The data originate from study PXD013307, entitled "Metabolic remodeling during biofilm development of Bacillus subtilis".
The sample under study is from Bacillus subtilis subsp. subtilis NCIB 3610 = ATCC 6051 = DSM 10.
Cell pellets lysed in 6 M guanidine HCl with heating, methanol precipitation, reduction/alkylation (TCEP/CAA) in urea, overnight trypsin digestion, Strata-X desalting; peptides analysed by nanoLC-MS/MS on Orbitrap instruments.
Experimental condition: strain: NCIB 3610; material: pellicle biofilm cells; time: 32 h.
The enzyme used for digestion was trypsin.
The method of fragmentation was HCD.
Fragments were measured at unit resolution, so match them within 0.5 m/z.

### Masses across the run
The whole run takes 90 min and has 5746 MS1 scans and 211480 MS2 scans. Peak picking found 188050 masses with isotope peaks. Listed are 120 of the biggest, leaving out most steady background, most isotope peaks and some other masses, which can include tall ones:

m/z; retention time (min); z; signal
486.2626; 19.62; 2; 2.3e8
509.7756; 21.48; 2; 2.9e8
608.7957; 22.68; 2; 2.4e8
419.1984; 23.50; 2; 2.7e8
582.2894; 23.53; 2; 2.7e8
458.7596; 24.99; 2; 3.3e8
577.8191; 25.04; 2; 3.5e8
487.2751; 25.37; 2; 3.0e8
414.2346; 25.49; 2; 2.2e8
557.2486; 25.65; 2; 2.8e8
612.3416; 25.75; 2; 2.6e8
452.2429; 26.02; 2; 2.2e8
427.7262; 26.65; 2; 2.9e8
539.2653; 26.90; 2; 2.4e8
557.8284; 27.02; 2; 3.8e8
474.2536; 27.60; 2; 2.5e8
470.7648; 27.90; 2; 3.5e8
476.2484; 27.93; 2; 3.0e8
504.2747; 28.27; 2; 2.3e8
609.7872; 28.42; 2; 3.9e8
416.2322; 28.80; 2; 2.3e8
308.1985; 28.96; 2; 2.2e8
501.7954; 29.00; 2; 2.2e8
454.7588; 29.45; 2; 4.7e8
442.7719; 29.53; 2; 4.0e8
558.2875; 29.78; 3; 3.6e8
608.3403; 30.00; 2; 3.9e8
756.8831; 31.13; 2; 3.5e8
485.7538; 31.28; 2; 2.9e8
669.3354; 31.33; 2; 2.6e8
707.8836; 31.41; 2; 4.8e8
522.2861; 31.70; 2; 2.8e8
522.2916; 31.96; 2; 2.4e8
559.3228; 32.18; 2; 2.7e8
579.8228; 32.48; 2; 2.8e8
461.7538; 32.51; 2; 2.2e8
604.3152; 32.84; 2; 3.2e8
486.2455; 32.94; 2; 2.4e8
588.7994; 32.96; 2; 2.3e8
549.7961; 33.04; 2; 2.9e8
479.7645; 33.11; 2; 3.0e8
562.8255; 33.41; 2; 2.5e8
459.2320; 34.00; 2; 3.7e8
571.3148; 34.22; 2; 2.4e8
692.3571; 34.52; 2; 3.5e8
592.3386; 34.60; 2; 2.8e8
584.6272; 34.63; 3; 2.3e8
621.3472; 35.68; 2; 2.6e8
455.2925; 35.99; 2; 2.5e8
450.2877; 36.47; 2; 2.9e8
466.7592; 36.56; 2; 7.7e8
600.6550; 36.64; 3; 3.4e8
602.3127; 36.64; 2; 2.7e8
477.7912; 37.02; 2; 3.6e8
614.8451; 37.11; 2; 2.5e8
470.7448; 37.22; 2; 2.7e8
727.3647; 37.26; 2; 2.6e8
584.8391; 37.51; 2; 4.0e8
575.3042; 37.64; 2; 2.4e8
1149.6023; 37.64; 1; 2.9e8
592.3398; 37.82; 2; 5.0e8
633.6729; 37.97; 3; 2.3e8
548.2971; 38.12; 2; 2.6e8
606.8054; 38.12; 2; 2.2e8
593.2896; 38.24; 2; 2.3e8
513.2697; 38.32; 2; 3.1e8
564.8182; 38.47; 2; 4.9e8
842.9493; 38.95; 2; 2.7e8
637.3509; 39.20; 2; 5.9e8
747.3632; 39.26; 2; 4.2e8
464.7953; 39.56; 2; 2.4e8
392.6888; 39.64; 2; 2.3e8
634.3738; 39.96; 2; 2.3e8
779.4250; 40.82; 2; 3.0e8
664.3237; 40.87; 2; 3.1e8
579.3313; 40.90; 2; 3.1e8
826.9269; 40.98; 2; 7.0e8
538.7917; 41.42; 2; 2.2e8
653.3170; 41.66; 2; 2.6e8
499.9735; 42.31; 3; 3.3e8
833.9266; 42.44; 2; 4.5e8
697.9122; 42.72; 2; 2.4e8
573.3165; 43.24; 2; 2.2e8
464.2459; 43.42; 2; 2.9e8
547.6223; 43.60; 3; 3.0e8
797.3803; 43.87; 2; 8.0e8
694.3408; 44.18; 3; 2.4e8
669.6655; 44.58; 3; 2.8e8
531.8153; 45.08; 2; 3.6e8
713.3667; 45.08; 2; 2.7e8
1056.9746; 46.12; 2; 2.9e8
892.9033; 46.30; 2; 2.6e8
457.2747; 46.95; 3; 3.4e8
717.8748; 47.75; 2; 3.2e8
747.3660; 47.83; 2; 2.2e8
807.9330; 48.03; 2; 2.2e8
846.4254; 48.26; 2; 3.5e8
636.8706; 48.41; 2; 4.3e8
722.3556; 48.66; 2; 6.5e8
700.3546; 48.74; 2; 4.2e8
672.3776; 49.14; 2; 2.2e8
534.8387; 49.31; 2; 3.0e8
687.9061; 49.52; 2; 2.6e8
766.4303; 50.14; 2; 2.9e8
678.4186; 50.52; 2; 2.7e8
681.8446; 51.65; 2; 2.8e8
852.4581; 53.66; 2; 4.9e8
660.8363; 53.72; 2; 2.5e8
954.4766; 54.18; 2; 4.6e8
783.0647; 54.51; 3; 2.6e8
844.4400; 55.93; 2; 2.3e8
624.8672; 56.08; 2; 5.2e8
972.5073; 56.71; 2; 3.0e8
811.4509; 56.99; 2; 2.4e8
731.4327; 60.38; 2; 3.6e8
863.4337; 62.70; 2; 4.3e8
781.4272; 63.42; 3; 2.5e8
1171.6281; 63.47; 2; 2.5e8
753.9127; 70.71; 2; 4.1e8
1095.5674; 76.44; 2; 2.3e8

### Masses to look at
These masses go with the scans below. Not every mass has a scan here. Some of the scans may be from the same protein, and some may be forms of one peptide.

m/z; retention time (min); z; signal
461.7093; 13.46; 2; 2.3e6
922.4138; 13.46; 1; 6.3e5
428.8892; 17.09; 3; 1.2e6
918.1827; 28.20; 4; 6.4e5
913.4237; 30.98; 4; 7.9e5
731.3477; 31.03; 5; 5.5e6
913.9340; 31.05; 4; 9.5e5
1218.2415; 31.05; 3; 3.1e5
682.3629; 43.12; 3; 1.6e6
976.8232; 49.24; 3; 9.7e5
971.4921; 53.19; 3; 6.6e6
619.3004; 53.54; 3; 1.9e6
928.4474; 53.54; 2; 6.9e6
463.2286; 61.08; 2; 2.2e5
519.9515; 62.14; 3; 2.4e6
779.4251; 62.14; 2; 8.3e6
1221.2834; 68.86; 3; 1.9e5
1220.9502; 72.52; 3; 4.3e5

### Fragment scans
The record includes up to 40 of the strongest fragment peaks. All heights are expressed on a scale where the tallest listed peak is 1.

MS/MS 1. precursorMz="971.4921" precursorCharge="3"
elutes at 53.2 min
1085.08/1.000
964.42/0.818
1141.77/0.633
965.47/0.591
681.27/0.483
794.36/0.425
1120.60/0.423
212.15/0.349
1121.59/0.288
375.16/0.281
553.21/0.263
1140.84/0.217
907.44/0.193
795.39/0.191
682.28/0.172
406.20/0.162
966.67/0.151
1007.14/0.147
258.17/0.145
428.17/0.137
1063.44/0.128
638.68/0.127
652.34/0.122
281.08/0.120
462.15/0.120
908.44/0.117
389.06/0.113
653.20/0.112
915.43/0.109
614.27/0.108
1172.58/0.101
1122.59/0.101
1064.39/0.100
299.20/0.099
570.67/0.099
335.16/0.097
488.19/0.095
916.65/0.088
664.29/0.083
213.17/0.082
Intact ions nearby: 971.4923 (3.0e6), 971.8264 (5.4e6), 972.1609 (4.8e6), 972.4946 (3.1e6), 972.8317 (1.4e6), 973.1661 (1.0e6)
Peptide matches:
1. VASPNYIGVRDPQYMTGVGLIQFAC[Carbamidomethyl]R - 90%
Source protein: Cell division protein FtsA (ftsA, P28264)
Fragment assignments:
y8	964.42
y8 isotope	965.47
y5	681.27
y6	794.36
y10	1120.60
y10 isotope	1121.59
y4	553.21
y7	907.44
y6 isotope	795.39
y5 isotope	682.28
y3	406.20
b3	258.17
y9	1063.44
y7 isotope	908.44
b6-H2O	614.27
b11	1172.58
y9 isotope	1064.39
y2	335.16
y5-NH3	664.29

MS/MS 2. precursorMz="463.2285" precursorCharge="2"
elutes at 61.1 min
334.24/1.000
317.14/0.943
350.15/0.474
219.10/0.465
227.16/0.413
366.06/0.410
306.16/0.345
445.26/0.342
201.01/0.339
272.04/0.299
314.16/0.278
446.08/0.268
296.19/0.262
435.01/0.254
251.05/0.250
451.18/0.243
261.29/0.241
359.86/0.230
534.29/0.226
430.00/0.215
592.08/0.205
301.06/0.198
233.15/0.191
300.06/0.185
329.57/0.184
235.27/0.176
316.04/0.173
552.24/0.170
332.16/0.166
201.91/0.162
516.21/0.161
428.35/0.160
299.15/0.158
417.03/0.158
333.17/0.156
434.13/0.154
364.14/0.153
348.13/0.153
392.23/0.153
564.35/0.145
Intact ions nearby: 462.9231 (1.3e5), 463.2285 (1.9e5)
Peptide matches:
1. LLSMFWE - 35%
Source protein: Cell division protein FtsA (ftsA, P28264), if the peptide is right
Fragment assignments:
y2	334.24
b2	227.16
b4	445.26
b3	314.16
b3-H2O	296.19

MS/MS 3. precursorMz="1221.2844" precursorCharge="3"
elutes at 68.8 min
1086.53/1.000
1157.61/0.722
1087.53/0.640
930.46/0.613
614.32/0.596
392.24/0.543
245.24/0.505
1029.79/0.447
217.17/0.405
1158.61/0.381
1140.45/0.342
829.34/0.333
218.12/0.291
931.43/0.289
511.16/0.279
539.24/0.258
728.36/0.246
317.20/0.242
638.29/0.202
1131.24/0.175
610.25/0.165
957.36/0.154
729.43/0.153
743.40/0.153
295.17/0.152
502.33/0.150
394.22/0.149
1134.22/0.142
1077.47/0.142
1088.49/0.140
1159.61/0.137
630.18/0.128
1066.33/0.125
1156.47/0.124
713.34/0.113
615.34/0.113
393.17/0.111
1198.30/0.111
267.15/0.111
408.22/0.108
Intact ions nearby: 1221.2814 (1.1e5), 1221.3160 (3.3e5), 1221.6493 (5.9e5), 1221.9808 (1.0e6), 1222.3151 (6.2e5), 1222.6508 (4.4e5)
Peptide matches:
1. SMGITDLPGGFVLTGGQAAM[Oxidation]PGVMSLAQDVLQNNVR picked at isotope +1 - 20%
2. SMGITDLPGGFVLTGGQAAM[Oxidation]PGVMSLAQ[Deamidated]DVLQNNVR - 15%
3. SMGITDLPGGFVLTGGQAAMPGVM[Oxidation]SLAQDVLQNNVR picked at isotope +1 - 15%
Source protein: Cell division protein FtsA (ftsA, P28264), if the peptide is right
Fragment assignments for the leading candidate:
b12-H2O	1157.61
b12-H2O isotope	1158.61
y8	957.36
y6	743.40
y4	502.33
y5	630.18
y10	1156.47
b8^2+	408.22

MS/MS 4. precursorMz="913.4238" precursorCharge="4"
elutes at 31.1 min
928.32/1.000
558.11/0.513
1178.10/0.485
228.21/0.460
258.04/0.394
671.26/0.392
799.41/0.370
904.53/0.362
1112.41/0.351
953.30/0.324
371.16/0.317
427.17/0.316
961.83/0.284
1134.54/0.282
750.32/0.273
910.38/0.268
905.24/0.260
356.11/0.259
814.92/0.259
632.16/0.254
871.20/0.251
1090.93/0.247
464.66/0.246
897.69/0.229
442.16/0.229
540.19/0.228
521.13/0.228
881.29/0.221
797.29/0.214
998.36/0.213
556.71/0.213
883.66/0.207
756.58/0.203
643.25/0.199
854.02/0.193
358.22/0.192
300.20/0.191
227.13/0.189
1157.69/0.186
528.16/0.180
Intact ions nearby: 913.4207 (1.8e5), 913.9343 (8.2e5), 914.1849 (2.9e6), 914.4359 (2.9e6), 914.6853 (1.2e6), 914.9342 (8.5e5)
Peptide matches:
1. M[Oxidation]PE[Dehydrated]EAIQEIAVSSSEEQEQHHHQNEVQQRPK - 20%
2. M[Oxidation]PEE[Dehydrated]AIQEIAVSSSEEQEQHHHQNEVQQRPK - 10%
Source protein: Cell division protein FtsA (ftsA, P28264), if the peptide is right
Fragment assignments for the leading candidate:
y19^2+	1178.10
y15^2+	961.83
y18^2+	1134.54
b3	356.11
y20^3+	814.92
y17^2+	1090.93
b7	797.29
y8	998.36
b2-H2O or y2-NH3	227.13
y4 or a5	528.16

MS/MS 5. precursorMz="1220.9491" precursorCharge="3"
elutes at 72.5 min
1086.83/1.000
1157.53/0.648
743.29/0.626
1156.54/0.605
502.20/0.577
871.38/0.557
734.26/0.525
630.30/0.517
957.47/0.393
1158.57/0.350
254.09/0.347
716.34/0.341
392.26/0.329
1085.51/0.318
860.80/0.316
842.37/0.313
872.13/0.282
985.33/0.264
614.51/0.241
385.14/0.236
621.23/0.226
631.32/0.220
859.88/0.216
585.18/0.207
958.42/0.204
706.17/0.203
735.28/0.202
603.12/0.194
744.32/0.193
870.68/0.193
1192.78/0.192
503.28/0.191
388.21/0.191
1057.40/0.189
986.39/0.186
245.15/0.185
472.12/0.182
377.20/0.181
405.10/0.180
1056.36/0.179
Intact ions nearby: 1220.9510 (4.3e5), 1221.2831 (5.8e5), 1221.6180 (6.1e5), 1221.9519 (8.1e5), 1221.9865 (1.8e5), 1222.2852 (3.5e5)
Peptide matches:
1. SM[Oxidation]GITDLPGGFVLTGGQAAMPGVMSLAQDVLQNNVR - 90%
Source protein: Cell division protein FtsA (ftsA, P28264)
Fragment assignments:
y6	743.29
y10	1156.54
y4	502.20
b7	734.26
y5	630.30
y8	957.47
y9	1085.51
y7	842.37
b6	621.23
y5 isotope	631.32
b18^2+	859.88
y8 isotope	958.42
b7 isotope	735.28
b6-H2O	603.12
y6 isotope	744.32
y4 isotope	503.28
y3	388.21
a4	377.20
b4	405.10

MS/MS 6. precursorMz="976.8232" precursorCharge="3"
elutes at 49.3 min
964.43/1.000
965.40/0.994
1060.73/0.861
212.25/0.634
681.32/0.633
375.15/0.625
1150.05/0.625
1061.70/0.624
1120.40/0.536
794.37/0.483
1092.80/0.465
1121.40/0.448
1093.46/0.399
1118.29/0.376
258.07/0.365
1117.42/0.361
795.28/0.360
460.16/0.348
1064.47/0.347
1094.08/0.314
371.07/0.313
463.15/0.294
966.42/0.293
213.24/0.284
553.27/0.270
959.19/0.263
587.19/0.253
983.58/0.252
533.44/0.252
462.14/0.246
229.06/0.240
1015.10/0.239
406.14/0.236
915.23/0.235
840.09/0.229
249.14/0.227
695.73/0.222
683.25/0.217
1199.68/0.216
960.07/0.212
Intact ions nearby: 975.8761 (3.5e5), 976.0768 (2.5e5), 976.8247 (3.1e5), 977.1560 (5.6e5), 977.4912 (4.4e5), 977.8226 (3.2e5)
Against scan 1, this peptide measures about 15.99 Da heavier. Recurring here: that scan's b3, y3, y4, y5, y6, y8 and y10.
Peptide matches:
1. VASPNYIGVRDPQYM[Oxidation]TGVGLIQFAC[Carbamidomethyl]R - 90%
Source protein: Cell division protein FtsA (ftsA, P28264)
Fragment assignments:
y8	964.43
y5	681.32
y10	1120.40
y6	794.37
y19^2+	1092.80
y10 isotope	1121.40
b3	258.07
y18^2+	1064.47
y4	553.27
b11^2+	587.19
y3	406.14

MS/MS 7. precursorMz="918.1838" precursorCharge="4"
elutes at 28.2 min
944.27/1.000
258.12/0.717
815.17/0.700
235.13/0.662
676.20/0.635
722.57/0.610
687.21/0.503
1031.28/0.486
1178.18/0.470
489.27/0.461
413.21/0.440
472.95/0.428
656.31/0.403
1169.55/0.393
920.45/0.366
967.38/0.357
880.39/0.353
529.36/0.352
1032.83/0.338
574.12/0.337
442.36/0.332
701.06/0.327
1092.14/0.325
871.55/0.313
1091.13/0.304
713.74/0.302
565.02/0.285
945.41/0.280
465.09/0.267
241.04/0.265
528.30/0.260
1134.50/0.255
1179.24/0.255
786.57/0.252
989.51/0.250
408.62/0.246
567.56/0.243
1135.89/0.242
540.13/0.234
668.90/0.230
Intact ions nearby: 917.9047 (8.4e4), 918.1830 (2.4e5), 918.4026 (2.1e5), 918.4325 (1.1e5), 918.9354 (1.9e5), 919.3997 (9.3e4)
Peptide matches:
1. M[Oxidation]PEEAIQEIAVSSSEEQEQHHHQNEVQQRPK picked at isotope +1 - 90%
Source protein: Cell division protein FtsA (ftsA, P28264)
Fragment assignments:
b8	944.27
b6	687.21
y19^2+	1178.18
y5	656.31
b5	574.12
y22^3+	871.55
y17^2+	1091.13
b8 isotope	945.41
y4	528.30
y18^2+	1134.50
b7^2+	408.62

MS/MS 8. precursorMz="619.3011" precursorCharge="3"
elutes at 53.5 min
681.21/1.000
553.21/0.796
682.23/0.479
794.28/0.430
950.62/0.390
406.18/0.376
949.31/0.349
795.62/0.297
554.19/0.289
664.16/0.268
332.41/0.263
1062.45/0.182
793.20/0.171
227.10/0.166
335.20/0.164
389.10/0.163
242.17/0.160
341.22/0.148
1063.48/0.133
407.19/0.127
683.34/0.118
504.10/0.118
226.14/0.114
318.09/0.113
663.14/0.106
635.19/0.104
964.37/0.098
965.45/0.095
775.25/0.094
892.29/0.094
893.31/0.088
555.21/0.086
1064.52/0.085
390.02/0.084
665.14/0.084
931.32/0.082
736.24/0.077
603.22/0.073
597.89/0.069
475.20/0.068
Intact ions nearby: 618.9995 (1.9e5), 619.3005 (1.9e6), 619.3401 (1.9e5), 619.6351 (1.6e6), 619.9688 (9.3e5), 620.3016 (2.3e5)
Against scan 1, this peptide measures about 1056.57 Da lighter. Recurring here: that scan's y2, y3, y4, y5, y6 and y8.
Peptide matches:
1. DPQYMTGVGLIQFAC[Carbamidomethyl]R - 99%
Source protein: Cell division protein FtsA (ftsA, P28264)
Fragment assignments:
y5	681.21
y4	553.21
y5 isotope	682.23
y6	794.28
y3	406.18
b9	949.31
y4 isotope	554.19
y5-NH3	664.16
b10	1062.45
b7	793.20
y2	335.20
y3-NH3	389.10
y5^2+ or b3	341.22
y3 isotope	407.19
b4	504.10
y2-NH3 or b5^2+	318.09
y5-H2O	663.14
b5	635.19
y8	964.37
b7-H2O	775.25
b8	892.29
y5-NH3 isotope	665.14
b9-H2O	931.32
b6	736.24
y11-NH3^2+	603.22
b9^2+	475.20

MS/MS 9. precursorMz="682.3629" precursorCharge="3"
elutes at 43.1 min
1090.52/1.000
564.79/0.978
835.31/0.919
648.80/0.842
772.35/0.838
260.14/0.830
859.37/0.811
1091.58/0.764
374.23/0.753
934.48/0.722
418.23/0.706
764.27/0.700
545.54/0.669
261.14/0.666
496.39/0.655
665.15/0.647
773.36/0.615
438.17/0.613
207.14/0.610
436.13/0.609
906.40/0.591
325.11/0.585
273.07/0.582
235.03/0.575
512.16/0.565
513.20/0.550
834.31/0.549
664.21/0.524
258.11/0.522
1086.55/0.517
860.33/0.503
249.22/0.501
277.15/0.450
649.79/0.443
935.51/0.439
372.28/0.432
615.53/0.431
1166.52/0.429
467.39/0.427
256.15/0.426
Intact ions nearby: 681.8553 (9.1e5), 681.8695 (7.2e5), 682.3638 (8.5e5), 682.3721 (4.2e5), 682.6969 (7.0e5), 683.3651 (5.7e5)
Peptide matches:
1. VSGQYITPINISPYHDIK - 90%
Source protein: Uncharacterized protein YddM (yddM, P96650)
Fragment assignments:
y11^2+	648.80
y6	772.35
y2	260.14
y7	859.37
y4	512.16
y9	1086.55
y7 isotope	860.33
b4	372.28

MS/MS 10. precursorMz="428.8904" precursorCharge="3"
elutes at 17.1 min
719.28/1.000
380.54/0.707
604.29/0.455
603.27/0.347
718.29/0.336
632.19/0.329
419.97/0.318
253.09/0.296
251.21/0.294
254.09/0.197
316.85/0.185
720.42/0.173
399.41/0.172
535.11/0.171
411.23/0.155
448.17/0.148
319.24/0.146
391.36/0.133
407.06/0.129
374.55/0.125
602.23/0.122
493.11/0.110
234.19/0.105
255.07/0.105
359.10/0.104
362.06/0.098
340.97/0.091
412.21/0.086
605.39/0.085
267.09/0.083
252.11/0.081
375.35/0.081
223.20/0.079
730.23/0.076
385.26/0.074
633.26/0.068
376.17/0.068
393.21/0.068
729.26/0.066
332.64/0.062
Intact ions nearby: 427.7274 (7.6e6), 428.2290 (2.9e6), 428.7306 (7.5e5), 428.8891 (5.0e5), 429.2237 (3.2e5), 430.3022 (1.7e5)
Peptide matches: none found

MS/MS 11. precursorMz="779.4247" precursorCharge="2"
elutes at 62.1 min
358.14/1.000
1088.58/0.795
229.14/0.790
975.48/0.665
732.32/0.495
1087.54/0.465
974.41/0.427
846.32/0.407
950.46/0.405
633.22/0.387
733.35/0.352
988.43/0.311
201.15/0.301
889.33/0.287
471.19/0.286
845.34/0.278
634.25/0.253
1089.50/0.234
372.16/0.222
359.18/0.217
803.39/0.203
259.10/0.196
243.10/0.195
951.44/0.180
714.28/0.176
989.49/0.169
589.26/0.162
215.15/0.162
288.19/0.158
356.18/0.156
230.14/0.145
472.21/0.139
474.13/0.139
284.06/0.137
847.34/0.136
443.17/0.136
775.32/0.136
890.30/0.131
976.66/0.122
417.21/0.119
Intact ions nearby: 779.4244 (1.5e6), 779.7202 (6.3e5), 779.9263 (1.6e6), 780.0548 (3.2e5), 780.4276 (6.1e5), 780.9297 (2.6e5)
Peptide matches:
1. VEEILEIVSEELR - 99%
Source protein: Cell division protein FtsA (ftsA, P28264)
Fragment assignments:
b3	358.14
b2	229.14
y6	732.32
y9	1087.54
y8	974.41
y5	633.22
a2	201.15
b4	471.19
y7	845.34
b3 isotope	359.18
y6-H2O	714.28
y2	288.19
a4	443.17
y3	417.21

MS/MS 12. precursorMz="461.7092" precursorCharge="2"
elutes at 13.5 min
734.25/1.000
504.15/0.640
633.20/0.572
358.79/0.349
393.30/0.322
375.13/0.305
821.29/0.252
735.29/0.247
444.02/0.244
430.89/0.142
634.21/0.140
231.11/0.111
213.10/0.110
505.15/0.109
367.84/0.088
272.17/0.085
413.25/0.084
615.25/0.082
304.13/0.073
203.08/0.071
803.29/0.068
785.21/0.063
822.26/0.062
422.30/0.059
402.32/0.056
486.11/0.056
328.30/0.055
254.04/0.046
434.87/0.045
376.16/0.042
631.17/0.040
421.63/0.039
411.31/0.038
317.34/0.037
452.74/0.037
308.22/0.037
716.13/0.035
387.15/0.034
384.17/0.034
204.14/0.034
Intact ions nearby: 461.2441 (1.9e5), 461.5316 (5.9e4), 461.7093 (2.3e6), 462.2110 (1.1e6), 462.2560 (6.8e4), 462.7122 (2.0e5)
Peptide matches:
1. TSTEEAER - 99%
Source protein: Cell division protein FtsA (ftsA, P28264)
Fragment assignments:
y6	734.25
y4	504.15
y5	633.20
y6-H2O^2+	358.79
y3	375.13
y7	821.29
y6 isotope	735.29
y5 isotope	634.21
y4 isotope	505.15
y6^2+	367.84
b3-H2O	272.17
y5-H2O	615.25
y2	304.13
y7-H2O	803.29
y7 isotope	822.26
y4-H2O	486.11
y3 isotope	376.16
y7^2+	411.31
precursor-H2O^2+	452.74

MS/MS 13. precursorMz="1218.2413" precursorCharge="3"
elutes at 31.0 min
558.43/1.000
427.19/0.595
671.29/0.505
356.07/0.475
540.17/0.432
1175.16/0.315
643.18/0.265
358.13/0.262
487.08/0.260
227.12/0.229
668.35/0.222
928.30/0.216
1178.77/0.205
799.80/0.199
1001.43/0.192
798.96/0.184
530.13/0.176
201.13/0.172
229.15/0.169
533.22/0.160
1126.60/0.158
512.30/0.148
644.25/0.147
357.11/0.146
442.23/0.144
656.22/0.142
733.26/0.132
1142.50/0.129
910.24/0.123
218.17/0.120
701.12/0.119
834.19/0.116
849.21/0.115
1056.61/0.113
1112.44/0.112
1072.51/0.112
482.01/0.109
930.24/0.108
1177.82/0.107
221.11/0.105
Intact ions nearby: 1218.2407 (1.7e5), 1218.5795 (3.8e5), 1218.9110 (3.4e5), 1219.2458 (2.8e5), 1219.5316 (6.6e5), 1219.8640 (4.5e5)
Peptide matches:
1. MPEEAIQEIAVSSSEEQEQHHHQNEVQQRPK - 90%
Source protein: Cell division protein FtsA (ftsA, P28264)
Fragment assignments:
b5	558.43
b6	671.29
b5-H2O	540.17
b3	358.13
b4	487.08
y2-NH3	227.12
b8	928.30
a5	530.13
a2	201.13
b2	229.15
y9	1126.60
y5	656.22
y29^3+	1142.50
b8-H2O	910.24
y11^2+	701.12
b10	1112.44
b17^2+	930.24

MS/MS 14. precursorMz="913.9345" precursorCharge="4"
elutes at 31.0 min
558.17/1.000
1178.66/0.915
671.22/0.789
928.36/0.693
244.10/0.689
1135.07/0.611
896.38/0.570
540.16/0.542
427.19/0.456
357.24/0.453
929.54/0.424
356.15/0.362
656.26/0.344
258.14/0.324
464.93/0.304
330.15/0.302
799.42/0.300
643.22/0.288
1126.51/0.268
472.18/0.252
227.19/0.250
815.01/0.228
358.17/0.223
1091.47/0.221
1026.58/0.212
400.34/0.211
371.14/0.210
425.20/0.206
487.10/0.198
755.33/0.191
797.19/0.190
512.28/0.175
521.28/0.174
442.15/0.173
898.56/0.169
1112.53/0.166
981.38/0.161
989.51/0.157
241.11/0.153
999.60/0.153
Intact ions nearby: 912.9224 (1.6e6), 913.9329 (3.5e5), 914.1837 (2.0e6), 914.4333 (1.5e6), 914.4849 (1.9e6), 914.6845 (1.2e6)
The same neutral mass as scan 13, at another charge and at about the same time. Recurring here: that scan's b4, b5, b6, b8, b10, y5 and y9.
Peptide matches:
1. MPEEAIQEIAVSSSEEQEQHHHQNEVQQRPK - 99%
Source protein: Cell division protein FtsA (ftsA, P28264)
Fragment assignments:
b5	558.17
b6	671.22
b8	928.36
y2	244.10
b5-H2O	540.16
b8 isotope	929.54
y5	656.26
a3	330.15
b7	799.42
a6	643.22
y9	1126.51
y20^3+	815.01
y17^2+	1091.47
y16^2+	1026.58
y3 or b7^2+	400.34
b4	487.10
y6	755.33
b9^2+	521.28
b10	1112.53
y8-NH3	981.38

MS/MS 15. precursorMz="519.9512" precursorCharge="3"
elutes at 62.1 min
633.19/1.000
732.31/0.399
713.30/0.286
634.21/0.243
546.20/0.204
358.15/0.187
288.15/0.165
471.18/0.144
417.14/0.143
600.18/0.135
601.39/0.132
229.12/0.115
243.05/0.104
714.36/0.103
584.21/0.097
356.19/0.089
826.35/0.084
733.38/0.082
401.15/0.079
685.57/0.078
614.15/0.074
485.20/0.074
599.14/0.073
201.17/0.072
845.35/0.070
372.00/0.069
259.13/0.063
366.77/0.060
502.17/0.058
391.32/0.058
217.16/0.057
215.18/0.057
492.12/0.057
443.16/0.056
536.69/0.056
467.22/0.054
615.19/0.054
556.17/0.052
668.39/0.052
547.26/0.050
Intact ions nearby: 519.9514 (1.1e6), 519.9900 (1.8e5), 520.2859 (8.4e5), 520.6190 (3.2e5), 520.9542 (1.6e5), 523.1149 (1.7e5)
Same neutral mass as scan 11, in a different charge state and at about the same time. Recurring here: that scan's b2, b4, y2, y3, y5, y6 and y7.
Peptide matches:
1. VEEILEIVSEELR - 99%
Source protein: Cell division protein FtsA (ftsA, P28264)
Fragment assignments:
y5	633.19
y6	732.31
b6	713.30
y5 isotope	634.21
y4	546.20
y2	288.15
b4	471.18
y3	417.14
b2	229.12
b6 isotope	714.36
b5	584.21
b7	826.35
y6 isotope	733.38
y7	845.35
y6^2+	366.77
a4	443.16
y4 isotope	547.26

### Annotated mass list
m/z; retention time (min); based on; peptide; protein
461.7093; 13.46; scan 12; TSTEEAER; ftsA
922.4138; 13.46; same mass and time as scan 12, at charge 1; TSTEEAER; ftsA
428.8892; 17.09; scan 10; unassigned; -
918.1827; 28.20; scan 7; M[Oxidation]PEEAIQEIAVSSSEEQEQHHHQNEVQQRPK picked at isotope +1; ftsA
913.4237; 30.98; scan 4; M[Oxidation]PE[Dehydrated]EAIQEIAVSSSEEQEQHHHQNEVQQRPK (only a guess); ftsA, if the peptide is right
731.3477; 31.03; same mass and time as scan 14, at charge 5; MPEEAIQEIAVSSSEEQEQHHHQNEVQQRPK; ftsA
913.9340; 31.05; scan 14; MPEEAIQEIAVSSSEEQEQHHHQNEVQQRPK; ftsA
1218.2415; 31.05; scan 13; MPEEAIQEIAVSSSEEQEQHHHQNEVQQRPK; ftsA
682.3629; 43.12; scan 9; VSGQYITPINISPYHDIK; yddM
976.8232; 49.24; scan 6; VASPNYIGVRDPQYM[Oxidation]TGVGLIQFAC[Carbamidomethyl]R; ftsA
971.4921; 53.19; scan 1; VASPNYIGVRDPQYMTGVGLIQFAC[Carbamidomethyl]R; ftsA
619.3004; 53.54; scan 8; DPQYMTGVGLIQFAC[Carbamidomethyl]R; ftsA
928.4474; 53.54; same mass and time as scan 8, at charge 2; DPQYMTGVGLIQFAC[Carbamidomethyl]R; ftsA
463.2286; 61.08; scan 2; LLSMFWE (only a guess); ftsA, if the peptide is right
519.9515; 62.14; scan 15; VEEILEIVSEELR; ftsA
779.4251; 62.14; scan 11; VEEILEIVSEELR; ftsA
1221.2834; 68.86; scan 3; SMGITDLPGGFVLTGGQAAM[Oxidation]PGVMSLAQDVLQNNVR picked at isotope +1 (only a guess); ftsA, if the peptide is right
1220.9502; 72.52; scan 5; SM[Oxidation]GITDLPGGFVLTGGQAAMPGVMSLAQDVLQNNVR; ftsA

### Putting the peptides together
- Scans 1, 5, 6, 7, 8, 11, 12, 13, 14 and 15: 6 peptides of Cell division protein FtsA (ftsA, P28264). These scans cover residues 247-254, 299-373 and 386-416 of its 440 residues. Scans 2, 3 and 4 may belong here too.